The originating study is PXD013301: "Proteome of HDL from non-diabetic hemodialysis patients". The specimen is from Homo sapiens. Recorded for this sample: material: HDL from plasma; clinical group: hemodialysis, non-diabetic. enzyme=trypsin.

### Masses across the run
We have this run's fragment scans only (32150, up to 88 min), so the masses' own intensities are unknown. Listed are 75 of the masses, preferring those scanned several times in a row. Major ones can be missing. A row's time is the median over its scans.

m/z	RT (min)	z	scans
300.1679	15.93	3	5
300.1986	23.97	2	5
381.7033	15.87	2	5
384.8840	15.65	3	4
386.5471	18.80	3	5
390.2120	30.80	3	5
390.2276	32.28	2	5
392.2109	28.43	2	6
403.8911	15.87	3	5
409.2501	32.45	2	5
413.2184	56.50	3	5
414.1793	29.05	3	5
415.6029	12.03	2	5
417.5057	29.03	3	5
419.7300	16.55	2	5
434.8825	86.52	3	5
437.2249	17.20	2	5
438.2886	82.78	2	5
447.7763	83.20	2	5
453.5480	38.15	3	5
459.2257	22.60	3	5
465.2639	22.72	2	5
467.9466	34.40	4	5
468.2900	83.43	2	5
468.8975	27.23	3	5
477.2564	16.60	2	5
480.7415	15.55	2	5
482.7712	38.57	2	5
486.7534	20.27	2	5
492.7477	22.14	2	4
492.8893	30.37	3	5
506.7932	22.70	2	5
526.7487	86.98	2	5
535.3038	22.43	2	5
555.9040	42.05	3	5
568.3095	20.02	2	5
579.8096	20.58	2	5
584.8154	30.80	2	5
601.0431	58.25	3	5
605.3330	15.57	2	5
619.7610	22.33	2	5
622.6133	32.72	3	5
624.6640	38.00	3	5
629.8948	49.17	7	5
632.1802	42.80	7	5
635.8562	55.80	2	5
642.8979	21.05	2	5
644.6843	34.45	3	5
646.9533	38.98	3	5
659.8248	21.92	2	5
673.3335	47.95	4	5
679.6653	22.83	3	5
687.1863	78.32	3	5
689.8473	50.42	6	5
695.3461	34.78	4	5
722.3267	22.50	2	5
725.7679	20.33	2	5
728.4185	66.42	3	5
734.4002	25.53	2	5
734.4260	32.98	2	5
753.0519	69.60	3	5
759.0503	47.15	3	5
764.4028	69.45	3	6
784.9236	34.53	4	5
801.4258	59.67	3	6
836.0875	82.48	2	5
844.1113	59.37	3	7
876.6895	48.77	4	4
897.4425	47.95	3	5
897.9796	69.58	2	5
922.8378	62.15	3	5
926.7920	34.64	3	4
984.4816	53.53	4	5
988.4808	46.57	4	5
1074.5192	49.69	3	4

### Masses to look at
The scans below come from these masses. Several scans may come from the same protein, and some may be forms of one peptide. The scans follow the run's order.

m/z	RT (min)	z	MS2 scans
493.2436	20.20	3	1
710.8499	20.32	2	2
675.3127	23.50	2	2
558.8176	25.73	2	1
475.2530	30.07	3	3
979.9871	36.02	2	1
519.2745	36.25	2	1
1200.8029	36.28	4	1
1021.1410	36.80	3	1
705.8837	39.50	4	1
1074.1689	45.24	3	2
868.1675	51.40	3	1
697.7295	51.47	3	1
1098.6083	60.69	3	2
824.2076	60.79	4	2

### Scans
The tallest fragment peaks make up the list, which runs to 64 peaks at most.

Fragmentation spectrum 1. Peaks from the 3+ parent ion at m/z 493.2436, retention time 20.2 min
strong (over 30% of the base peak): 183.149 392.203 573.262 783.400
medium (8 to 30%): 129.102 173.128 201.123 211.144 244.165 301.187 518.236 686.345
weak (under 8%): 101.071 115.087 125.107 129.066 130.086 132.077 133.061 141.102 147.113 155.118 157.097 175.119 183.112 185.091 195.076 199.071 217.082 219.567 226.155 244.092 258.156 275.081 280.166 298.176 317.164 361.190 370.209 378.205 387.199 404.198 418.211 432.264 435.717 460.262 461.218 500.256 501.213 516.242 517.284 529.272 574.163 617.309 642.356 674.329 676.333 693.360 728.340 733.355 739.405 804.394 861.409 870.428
Interpreted peaks: 147.113 [y1]; 244.165 [y2]; 404.198 [y3]; 518.236 [y4]; 617.309 [y5]; 317.164 [b2]; 418.211 [b3]; 517.284 [b4]; 733.355 [b6]; 861.409 [b7]; 129.102 [y1-H2O]; 130.086 [y1-NH3]; 226.155 [y2-H2O]; 501.213 [y4-NH3]; 728.340 [y6-NH3]; 500.256 [b4-NH3]; 101.071 [immonium Q]
Best candidate: (cam)-KMTVTDQVNC(cam)PK
Match confidence: doubtful
Could also be: K(cam)MTVTDQVNC(cam)PK, doubtful; KM(cam)TVTDQVNC(cam)PK, doubtful
Positional isomers that this scan does not fully resolve.
Protein: Apolipoprotein D (APOD, P05090), if the peptide is right

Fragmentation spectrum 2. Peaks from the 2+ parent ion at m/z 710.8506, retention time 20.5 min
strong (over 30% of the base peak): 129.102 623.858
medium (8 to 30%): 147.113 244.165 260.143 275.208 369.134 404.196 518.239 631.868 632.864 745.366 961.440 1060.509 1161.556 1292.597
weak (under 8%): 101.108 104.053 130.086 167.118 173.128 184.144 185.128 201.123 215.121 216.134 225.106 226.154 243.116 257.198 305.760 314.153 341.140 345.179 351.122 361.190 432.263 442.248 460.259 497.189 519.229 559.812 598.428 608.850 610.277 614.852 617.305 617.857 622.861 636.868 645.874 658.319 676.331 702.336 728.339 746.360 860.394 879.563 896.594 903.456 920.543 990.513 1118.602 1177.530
Interpreted peaks: 147.113 [y1]; 244.165 [y2]; 404.196 [y3]; 518.239 [y4]; 617.305 [y5]; 745.366 [y6]; 860.394 [y7]; 961.440 [y8]; 1060.509 [y9]; 1161.556 [y10]; 1292.597 [y11]; 260.143 [b2]; 361.190 [b3]; 460.259 [b4]; 676.331 [b6]; 903.456 [b8]; 1177.530 [b10]; 129.102 [y1-H2O]; 130.086 [y1-NH3]; 226.154 [y2-H2O]; 728.339 [y6-NH3]; 243.116 [b2-NH3]; 442.248 [b4-H2O]; 658.319 [b6-H2O]; 101.108 [a1]; 432.263 [a4]; 702.336 [precursor-NH3++]; 173.128 [internal TV-CO]; 201.123 [internal TV]; 104.053 [immonium M]
Best candidate: KMTVTDQVNC(cam)PK
Match confidence: confident
Could also be: -
Protein: Apolipoprotein D (APOD, P05090)

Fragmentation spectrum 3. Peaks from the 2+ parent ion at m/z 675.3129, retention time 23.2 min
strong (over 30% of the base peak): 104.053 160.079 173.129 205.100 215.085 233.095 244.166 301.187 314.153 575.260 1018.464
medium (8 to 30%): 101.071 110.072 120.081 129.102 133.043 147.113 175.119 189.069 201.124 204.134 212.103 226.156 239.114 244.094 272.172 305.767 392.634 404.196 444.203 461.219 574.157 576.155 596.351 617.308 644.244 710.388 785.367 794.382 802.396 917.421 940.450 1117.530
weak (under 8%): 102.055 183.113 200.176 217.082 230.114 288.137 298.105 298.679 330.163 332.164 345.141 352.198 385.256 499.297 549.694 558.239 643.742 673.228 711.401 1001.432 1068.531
Interpreted peaks: -
Best candidate: unassigned

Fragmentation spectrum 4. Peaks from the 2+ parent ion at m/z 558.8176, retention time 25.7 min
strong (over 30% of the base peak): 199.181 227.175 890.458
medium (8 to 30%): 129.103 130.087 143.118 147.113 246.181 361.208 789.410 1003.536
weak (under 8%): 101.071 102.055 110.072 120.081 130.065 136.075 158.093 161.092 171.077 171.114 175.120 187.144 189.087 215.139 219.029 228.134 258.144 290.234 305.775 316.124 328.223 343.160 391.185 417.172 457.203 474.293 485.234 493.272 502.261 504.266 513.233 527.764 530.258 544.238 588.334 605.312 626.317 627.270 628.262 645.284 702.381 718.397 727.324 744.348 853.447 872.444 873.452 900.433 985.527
Interpreted peaks: 147.113 [y1]; 246.181 [y2]; 361.208 [y3]; 474.293 [y4]; 588.334 [y5]; 702.381 [y6]; 789.410 [y7]; 890.458 [y8]; 1003.536 [y9]; 227.175 [b2]; 328.223 [b3]; 129.103 [y1-H2O]; 130.087 [y1-NH3]; 872.444 [y8-H2O]; 985.527 [y9-H2O]; 493.272 [y9-H2O++]; 626.317 [b6-NH3]; 853.447 [b8-H2O]; 199.181 [a2]; 161.092 [internal TS-CO]; 171.077 [internal TS-H2O]; 187.144 [internal LT-CO]; 189.087 [internal TS]; 215.139 [internal LT]; 228.134 [internal NI]; 316.124 [internal SNN]; 343.160 [internal NID]; 417.172 [internal TSNN]; 457.203 [internal NNID]; 873.452 [y8-H2O isotope]
Best candidate: ILTSNNIDVK
Match confidence: confident
Could also be: -
Protein: Apolipoprotein D (APOD, P05090)

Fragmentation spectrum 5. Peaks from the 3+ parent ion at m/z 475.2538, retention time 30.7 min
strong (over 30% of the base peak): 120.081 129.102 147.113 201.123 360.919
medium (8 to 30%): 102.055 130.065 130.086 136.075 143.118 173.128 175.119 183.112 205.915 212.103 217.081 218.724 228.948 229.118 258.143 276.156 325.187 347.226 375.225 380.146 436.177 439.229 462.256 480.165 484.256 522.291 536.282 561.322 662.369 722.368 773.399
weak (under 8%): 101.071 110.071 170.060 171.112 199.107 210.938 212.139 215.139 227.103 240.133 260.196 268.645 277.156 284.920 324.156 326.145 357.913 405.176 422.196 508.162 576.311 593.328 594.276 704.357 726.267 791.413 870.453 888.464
Interpreted peaks: 147.113 [y1]; 260.196 [y2]; 347.226 [y3]; 462.256 [y4]; 561.322 [y5]; 662.369 [y6]; 791.413 [y7]; 888.464 [y8]; 212.103 [b2]; 326.145 [b3]; 439.229 [b4]; 536.282 [b5]; 129.102 [y1-H2O]; 130.086 [y1-NH3]; 773.399 [y7-H2O]; 870.453 [y8-H2O]; 484.256 [y9-H2O++]; 324.156 [internal PPE]; 325.187 [internal PNL]; 102.055 [immonium E]
Best candidate: NPNLPPETVDSLK
Match confidence: confident
Could also be: -
Protein: Apolipoprotein D (APOD, P05090)

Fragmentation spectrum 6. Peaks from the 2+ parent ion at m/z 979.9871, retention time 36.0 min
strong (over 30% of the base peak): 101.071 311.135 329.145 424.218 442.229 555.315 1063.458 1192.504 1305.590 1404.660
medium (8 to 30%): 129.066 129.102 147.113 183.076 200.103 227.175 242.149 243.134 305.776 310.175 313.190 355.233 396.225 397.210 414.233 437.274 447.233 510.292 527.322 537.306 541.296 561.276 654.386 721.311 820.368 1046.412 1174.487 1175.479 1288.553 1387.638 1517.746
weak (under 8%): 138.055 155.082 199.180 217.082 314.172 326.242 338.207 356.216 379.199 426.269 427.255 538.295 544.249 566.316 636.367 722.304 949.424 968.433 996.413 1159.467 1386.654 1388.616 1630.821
Interpreted peaks: 147.113 [y1]; 310.175 [y2]; 447.233 [y3]; 561.276 [y4]; 721.311 [y5]; 820.368 [y6]; 949.424 [y7]; 1063.458 [y8]; 1192.504 [y9]; 1305.590 [y10]; 1404.660 [y11]; 1517.746 [y12]; 1630.821 [y13]; 329.145 [b3]; 442.229 [b4]; 555.315 [b5]; 654.386 [b6]; 129.102 [y1-H2O]; 544.249 [y4-NH3]; 1174.487 [y9-H2O]; 1175.479 [y9-NH3]; 1288.553 [y10-NH3]; 1386.654 [y11-H2O]; 1387.638 [y11-NH3]; 183.076 [b2-H2O]; 311.135 [b3-H2O]; 424.218 [b4-H2O]; 537.306 [b5-H2O]; 538.295 [b5-NH3]; 636.367 [b6-H2O]; 414.233 [a4]; 527.322 [a5]; 199.180 [internal LL-CO]; 200.103 [internal AQ]; 227.175 [internal LL]; 242.149 [internal QL]; 243.134 [internal IE]; 313.190 [internal AQL]; 326.242 [internal LLV]; 355.233 [internal QLL]; 426.269 [internal AQLL]; 101.071 [immonium Q]
Best candidate: EAQLLVIENEVC(cam)NHYK
Match confidence: confident
Could also be: -
Protein: Apolipoprotein(a) (LPA, P08519)

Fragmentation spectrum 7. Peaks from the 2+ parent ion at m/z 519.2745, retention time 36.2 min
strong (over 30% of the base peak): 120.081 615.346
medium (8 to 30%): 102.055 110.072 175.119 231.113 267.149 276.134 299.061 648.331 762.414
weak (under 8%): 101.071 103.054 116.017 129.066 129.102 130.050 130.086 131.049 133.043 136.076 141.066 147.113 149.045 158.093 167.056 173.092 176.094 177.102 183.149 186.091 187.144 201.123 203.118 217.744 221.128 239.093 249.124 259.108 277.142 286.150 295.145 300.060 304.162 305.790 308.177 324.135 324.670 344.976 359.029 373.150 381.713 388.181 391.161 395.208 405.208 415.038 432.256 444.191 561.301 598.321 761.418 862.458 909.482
Interpreted peaks: 175.119 [y1]; 304.162 [y2]; 405.208 [y3]; 615.346 [y5]; 308.177 [y5++]; 762.414 [y6]; 381.713 [y6++]; 909.482 [y7]; 129.066 [b2]; 276.134 [b3]; 158.093 [y1-NH3]; 286.150 [y2-H2O]; 388.181 [y3-NH3]; 598.321 [y5-NH3]; 101.071 [a2]; 267.149 [internal FF-CO]; 295.145 [internal FF]; 102.055 [immonium E]; 120.081 [immonium F]
Best candidate: GAFFPLTER
Match confidence: confident
Could also be: -
Protein: Phospholipid transfer protein (PLTP, P55058)

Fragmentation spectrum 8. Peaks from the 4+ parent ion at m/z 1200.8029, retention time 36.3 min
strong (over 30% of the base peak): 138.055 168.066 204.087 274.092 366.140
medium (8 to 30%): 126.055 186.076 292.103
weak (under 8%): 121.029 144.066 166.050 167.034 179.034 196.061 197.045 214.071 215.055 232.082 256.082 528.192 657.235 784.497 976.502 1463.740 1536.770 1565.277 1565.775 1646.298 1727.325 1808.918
Interpreted peaks: -
Best candidate: no peptide assigned

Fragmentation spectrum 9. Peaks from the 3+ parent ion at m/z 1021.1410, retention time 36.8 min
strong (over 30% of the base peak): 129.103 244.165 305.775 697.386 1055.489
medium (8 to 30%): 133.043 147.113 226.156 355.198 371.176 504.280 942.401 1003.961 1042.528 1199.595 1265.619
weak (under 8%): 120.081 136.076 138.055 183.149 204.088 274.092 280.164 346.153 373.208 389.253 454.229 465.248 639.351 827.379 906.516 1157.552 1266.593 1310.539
Interpreted peaks: 147.113 [y1]; 244.165 [y2]; 373.208 [y3]; 697.386 [y6]; 1042.528 [y9]; 1157.552 [y10]; 1003.961 [y18++]; 389.253 [b3]; 504.280 [b4]; 827.379 [b6]; 942.401 [b7]; 1055.489 [b8]; 1265.619 [b10]; 129.103 [y1-H2O]; 226.156 [y2-H2O]; 355.198 [y3-H2O]; 346.153 [internal C(cam)GK]; 371.176 [internal PLC(cam)]; 454.229 [internal PQVE]; 120.081 [immonium F]; 133.043 [immonium C(cam)]; 136.076 [immonium Y]
Best candidate: KLFDYC(cam)DIPLC(cam)ASSSFDC(cam)GKPQVEPK
Match confidence: fairly confident
Could also be: -
Protein: Apolipoprotein(a) (LPA, P08519)

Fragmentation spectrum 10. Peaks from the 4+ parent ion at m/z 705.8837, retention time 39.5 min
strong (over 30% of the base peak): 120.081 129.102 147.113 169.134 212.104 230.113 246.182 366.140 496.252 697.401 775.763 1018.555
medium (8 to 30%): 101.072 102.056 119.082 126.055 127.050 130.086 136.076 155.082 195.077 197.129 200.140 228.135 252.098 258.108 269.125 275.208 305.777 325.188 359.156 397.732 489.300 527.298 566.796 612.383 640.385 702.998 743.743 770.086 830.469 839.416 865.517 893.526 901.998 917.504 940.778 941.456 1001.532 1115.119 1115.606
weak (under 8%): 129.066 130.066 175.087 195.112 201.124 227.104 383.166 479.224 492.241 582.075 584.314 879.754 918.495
Interpreted peaks: -
Best candidate: no peptide assigned

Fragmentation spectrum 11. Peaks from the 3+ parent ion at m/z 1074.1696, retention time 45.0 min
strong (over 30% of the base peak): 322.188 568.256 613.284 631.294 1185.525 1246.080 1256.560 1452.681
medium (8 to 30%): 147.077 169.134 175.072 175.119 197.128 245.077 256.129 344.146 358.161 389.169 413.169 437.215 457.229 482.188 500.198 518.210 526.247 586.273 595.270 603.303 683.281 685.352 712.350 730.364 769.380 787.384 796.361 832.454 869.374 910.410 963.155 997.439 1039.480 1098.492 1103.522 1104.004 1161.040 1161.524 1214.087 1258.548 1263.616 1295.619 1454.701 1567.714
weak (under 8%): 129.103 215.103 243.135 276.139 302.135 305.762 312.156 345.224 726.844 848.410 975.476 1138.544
Interpreted peaks: 175.119 [y1]; 322.188 [y2]; 437.215 [y3]; 568.256 [y4]; 683.281 [y5]; 796.361 [y6]; 910.410 [y7]; 997.439 [y8]; 1098.492 [y9]; 1185.525 [y10]; 1256.560 [y11]; 1452.681 [y13]; 726.844 [y13++]; 1567.714 [y14]; 848.410 [y15++]; 1103.522 [y19++]; 1246.080 [y22++]; 1295.619 [y23++]; 175.072 [b2]; 389.169 [b4]; 518.210 [b5]; 631.294 [b6]; 730.364 [b7]; 787.384 [b8]; 1214.087 [y22-CH4SO++]; 1263.616 [y23-CH4SO++]; 256.129 [b3-H2O]; 500.198 [b5-H2O]; 613.284 [b6-H2O]; 712.350 [b7-H2O]; 769.380 [b8-H2O]; 147.077 [a2]; 603.303 [a6]; 169.134 [internal PV-CO]; 197.128 [internal PV]; 215.103 [internal VD]; 243.135 [internal EL]; 245.077 [internal DE]; 276.139 [internal M(ox)K]; 302.135 [internal SVD]; 312.156 [internal DPV]; 344.146 [internal VDE]; 358.161 [internal DEL]; 457.229 [internal VDEL]
Best candidate: SSVDELVGIDYSLM(ox)KDPVASTSNLDMDFR
Match confidence: confident
Could also be: -
Protein: Phospholipid transfer protein (PLTP, P55058)

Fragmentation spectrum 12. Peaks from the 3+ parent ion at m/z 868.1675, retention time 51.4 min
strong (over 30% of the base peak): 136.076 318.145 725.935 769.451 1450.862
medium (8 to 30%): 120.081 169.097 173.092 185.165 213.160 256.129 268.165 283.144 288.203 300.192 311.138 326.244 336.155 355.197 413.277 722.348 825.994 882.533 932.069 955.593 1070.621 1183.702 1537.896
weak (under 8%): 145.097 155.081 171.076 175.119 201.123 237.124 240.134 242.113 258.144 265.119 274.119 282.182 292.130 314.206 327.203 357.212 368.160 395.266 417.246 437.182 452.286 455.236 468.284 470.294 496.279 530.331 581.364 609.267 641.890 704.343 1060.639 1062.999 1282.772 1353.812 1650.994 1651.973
Interpreted peaks: 175.119 [y1]; 288.203 [y2]; 417.246 [y3]; 530.331 [y4]; 955.593 [y8]; 1070.621 [y9]; 1183.702 [y10]; 1282.772 [y11]; 641.890 [y11++]; 1353.812 [y12]; 1450.862 [y13]; 725.935 [y13++]; 1537.896 [y14]; 769.451 [y14++]; 825.994 [y15++]; 882.533 [y16++]; 932.069 [y17++]; 1060.639 [y20++]; 173.092 [b2]; 336.155 [b3]; 155.081 [b2-H2O]; 318.145 [b3-H2O]; 609.267 [b6-H2O]; 722.348 [b7-H2O]; 145.097 [a2]; 169.097 [internal PA]; 185.165 [internal IV-CO]; 201.123 [internal SI]; 213.160 [internal IV]; 237.124 [internal TY-CO]; 240.134 [internal GSI-H2O]; 256.129 [internal SPA]; 258.144 [internal GSI]; 265.119 [internal TY]; 268.165 [internal PAV]; 274.119 [internal FGS-H2O]; 282.182 [internal SIV-H2O]; 283.144 [internal YF-CO]; 292.130 [internal FGS]; 300.192 [internal SIV]; 311.138 [internal YF]; 314.206 [internal LLS]; 326.244 [internal IVL]; 355.197 [internal SPAV]; 357.212 [internal GSIV]; 368.160 [internal YFG]; 413.277 [internal SIVL]; 496.279 [internal PAVID]; 581.364 [internal PLKLE]; 120.081 [immonium F]; 136.076 [immonium Y]
Best candidate: ATYFGSIVLLSPAVIDSPLKLELR
Match confidence: confident
Could also be: -
Protein: Phospholipid transfer protein (PLTP, P55058)

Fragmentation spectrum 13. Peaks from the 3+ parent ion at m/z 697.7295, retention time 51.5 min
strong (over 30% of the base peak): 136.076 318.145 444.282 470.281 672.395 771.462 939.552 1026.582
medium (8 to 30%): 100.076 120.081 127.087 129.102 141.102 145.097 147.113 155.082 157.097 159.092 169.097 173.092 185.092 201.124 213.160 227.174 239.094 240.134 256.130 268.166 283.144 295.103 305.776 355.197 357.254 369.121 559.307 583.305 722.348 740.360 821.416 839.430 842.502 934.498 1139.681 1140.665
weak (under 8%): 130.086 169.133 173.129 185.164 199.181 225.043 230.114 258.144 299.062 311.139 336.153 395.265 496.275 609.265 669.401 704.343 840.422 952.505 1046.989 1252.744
Compared with scan 12, this peptide measures about 511.31 Da lighter. The peaks in common include scan 12's b2 and b3. Shifted by that mass: that scan's y8 to 444.282 (y4 here), y9 to 559.307 (y5 here), y10 to 672.395 (y6 here), y11 to 771.462 (y7 here), y12 to 842.502 (y8 here).
Interpreted peaks: 147.113 [y1]; 357.254 [y3]; 444.282 [y4]; 559.307 [y5]; 672.395 [y6]; 771.462 [y7]; 842.502 [y8]; 939.552 [y9]; 470.281 [y9++]; 1026.582 [y10]; 1139.681 [y11]; 1252.744 [y12]; 173.092 [b2]; 336.153 [b3]; 740.360 [b7]; 839.430 [b8]; 952.505 [b9]; 129.102 [y1-H2O]; 130.086 [y1-NH3]; 155.082 [b2-H2O]; 318.145 [b3-H2O]; 609.265 [b6-H2O]; 722.348 [b7-H2O]; 821.416 [b8-H2O]; 934.498 [b9-H2O]; 145.097 [a2]; 141.102 [internal PA-CO]; 157.097 [internal SP-CO]; 169.097 [internal PA]; 173.129 [internal SI-CO]; 185.092 [internal SP]; 185.164 [internal IV-CO]; 199.181 [internal LL-CO]; 201.124 [internal SI]; 213.160 [internal IV]; 227.174 [internal LL]; 240.134 [internal GSI-H2O]; 256.130 [internal SPA]; 258.144 [internal GSI]; 268.166 [internal PAV]; 283.144 [internal YF-CO]; 311.139 [internal YF]; 355.197 [internal SPAV]; 496.275 [internal PAVID]; 583.305 [internal PAVIDS]; 120.081 [immonium F]; 136.076 [immonium Y]
Best candidate: ATYFGSIVLLSPAVIDSPLK
Match confidence: confident
Could also be: -
Protein: Phospholipid transfer protein (PLTP, P55058)

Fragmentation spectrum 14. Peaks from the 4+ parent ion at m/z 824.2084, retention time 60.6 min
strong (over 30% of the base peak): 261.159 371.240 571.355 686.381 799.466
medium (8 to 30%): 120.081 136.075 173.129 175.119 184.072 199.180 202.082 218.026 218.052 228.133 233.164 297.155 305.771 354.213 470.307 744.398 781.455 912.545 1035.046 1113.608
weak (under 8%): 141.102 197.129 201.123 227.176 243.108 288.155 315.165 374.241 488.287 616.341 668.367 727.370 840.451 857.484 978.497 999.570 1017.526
Interpreted peaks: 175.119 [y1]; 371.240 [y3]; 470.307 [y4]; 571.355 [y5]; 686.381 [y6]; 799.466 [y7]; 912.545 [y8]; 999.570 [y9]; 1113.608 [y10]; 261.159 [b2]; 374.241 [b3]; 488.287 [b4]; 616.341 [b5]; 744.398 [b6]; 857.484 [b7]; 1017.526 [b8]; 354.213 [y3-NH3]; 668.367 [y6-H2O]; 781.455 [y7-H2O]; 727.370 [b6-NH3]; 840.451 [b7-NH3]; 233.164 [a2]; 173.129 [internal TV-CO]; 184.072 [internal NS-H2O]; 197.129 [internal PV]; 199.180 [internal LL-CO]; 201.123 [internal TV]; 202.082 [internal NS]; 227.176 [internal LL]; 228.133 [internal LN]; 243.108 [internal NQ]; 297.155 [internal LNS-H2O]; 315.165 [internal LNS]; 120.081 [immonium F]; 136.075 [immonium Y]
Best candidate: FLLNQQIC(cam)PVLYHAGTVLLNSLLDTVPVR
Match confidence: confident
Could also be: -
Protein: Phospholipid transfer protein (PLTP, P55058)

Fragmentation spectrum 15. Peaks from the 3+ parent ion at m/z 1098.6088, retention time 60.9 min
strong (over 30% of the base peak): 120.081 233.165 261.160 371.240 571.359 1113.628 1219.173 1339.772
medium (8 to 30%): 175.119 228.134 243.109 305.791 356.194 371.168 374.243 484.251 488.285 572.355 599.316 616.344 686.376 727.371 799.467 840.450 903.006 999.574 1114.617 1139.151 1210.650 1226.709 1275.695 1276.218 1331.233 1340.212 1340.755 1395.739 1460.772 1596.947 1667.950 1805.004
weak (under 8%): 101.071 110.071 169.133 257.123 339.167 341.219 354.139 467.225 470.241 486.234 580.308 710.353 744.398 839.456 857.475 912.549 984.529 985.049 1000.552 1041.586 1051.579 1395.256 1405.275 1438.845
The same neutral mass as scan 14, at another charge and at about the same time. The peaks in common include that scan's y1, y3, y5, y6, y7, y8, y9 and y10.
Interpreted peaks: 175.119 [y1]; 371.240 [y3]; 571.359 [y5]; 686.376 [y6]; 799.467 [y7]; 912.549 [y8]; 999.574 [y9]; 1113.628 [y10]; 1226.709 [y11]; 1339.772 [y12]; 1438.845 [y13]; 1596.947 [y15]; 1667.950 [y16]; 1805.004 [y17]; 903.006 [y17++]; 1139.151 [y21++]; 1219.173 [y22++]; 1275.695 [y23++]; 1460.772 [y26++]; 261.160 [b2]; 374.243 [b3]; 488.285 [b4]; 616.344 [b5]; 744.398 [b6]; 857.475 [b7]; 1210.650 [y22-NH3++]; 1331.233 [y24-NH3++]; 1395.256 [y25-NH3++]; 599.316 [b5-NH3]; 727.371 [b6-NH3]; 840.450 [b7-NH3]; 233.165 [a2]; 228.134 [internal LN]; 243.109 [internal NQ]; 257.123 [internal QQ]; 341.219 [internal LLN]; 356.194 [internal LNQ]; 371.168 [internal NQQ]; 470.241 [internal IC(cam)PV]; 484.251 [internal LNQQ]; 101.071 [immonium Q]; 110.071 [immonium H]; 120.081 [immonium F]
Best candidate: FLLNQQIC(cam)PVLYHAGTVLLNSLLDTVPVR
Match confidence: confident
Could also be: -
Protein: Phospholipid transfer protein (PLTP, P55058)

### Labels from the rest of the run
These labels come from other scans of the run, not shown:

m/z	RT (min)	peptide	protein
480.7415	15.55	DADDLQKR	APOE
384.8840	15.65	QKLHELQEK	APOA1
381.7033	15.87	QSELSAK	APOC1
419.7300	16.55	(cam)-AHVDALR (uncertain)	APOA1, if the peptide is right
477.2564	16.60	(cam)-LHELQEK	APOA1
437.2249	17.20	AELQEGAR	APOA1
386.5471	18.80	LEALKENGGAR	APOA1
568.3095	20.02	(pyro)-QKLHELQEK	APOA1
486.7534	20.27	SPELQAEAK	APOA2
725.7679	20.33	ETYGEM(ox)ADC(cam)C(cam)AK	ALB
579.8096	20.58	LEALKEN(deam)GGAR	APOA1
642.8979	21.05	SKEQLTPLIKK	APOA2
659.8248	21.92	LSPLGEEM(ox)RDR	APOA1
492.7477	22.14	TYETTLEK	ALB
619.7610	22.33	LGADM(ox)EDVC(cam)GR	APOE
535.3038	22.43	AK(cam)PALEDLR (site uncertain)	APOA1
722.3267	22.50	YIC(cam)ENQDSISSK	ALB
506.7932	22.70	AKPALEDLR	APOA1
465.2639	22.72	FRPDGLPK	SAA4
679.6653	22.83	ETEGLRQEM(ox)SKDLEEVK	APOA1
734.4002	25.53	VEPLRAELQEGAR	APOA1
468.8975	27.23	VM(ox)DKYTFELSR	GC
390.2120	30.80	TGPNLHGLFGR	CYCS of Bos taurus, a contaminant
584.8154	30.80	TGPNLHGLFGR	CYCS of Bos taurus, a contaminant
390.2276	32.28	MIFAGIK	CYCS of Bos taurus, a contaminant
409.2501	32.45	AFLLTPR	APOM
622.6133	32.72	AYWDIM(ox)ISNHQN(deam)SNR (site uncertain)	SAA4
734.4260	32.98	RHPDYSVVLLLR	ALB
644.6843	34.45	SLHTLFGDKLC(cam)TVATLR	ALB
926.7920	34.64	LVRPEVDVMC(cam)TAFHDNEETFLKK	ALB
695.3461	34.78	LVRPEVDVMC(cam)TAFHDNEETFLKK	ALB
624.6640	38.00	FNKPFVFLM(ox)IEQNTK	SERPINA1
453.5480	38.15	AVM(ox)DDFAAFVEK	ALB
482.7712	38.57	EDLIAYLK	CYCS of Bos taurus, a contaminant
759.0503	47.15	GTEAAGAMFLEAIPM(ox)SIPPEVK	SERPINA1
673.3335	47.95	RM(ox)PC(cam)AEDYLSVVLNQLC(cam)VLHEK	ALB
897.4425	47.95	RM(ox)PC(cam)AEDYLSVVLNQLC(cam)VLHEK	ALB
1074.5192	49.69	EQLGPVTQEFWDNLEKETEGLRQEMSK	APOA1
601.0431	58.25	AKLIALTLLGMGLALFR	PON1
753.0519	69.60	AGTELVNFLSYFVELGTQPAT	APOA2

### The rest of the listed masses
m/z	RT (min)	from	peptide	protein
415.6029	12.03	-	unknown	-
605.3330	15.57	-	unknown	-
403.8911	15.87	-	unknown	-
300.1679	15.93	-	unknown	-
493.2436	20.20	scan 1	(cam)-KMTVTDQVNC(cam)PK (only a guess)	APOD, if the peptide is right
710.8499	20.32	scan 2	KMTVTDQVNC(cam)PK	APOD
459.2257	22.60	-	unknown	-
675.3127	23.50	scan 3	unknown	-
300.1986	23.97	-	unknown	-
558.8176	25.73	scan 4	ILTSNNIDVK	APOD
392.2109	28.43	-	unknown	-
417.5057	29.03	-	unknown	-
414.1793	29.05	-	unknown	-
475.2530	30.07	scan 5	NPNLPPETVDSLK	APOD
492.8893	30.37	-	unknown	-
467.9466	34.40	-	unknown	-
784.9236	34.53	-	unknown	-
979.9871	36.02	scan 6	EAQLLVIENEVC(cam)NHYK	LPA
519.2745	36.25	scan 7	GAFFPLTER	PLTP
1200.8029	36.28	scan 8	unknown	-
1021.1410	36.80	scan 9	KLFDYC(cam)DIPLC(cam)ASSSFDC(cam)GKPQVEPK	LPA
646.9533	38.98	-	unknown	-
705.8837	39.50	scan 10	unknown	-
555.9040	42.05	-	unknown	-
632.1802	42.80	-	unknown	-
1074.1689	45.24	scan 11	SSVDELVGIDYSLM(ox)KDPVASTSNLDMDFR	PLTP
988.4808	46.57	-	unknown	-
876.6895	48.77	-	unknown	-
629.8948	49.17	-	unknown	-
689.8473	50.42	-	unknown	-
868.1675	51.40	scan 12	ATYFGSIVLLSPAVIDSPLKLELR	PLTP
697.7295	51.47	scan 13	ATYFGSIVLLSPAVIDSPLK	PLTP
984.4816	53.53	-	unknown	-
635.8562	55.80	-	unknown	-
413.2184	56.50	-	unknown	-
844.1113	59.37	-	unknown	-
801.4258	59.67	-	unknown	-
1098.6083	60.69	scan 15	FLLNQQIC(cam)PVLYHAGTVLLNSLLDTVPVR	PLTP
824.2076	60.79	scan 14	FLLNQQIC(cam)PVLYHAGTVLLNSLLDTVPVR	PLTP
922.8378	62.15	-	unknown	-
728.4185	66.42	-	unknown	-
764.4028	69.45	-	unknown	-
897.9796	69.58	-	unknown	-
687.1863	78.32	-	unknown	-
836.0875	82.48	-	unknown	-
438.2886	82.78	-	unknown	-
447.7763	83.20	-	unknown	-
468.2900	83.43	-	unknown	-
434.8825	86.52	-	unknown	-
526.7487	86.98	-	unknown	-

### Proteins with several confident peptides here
- Scans 2, 4 and 5: 3 peptides of Apolipoprotein D (APOD, P05090). These scans cover residues 152-164 and 166-187 of its 189 residues. Scan 1 may belong here too.
- Scans 6 and 9: 2 peptides of Apolipoprotein(a) (LPA, P08519). These scans cover residues 1789-1814 and 1957-1972 of its 2040 residues.
- Scans 7, 11, 12, 13, 14 and 15: 5 peptides of Phospholipid transfer protein (PLTP, P55058). These scans cover residues 178-244 and 305-328 of its 493 residues.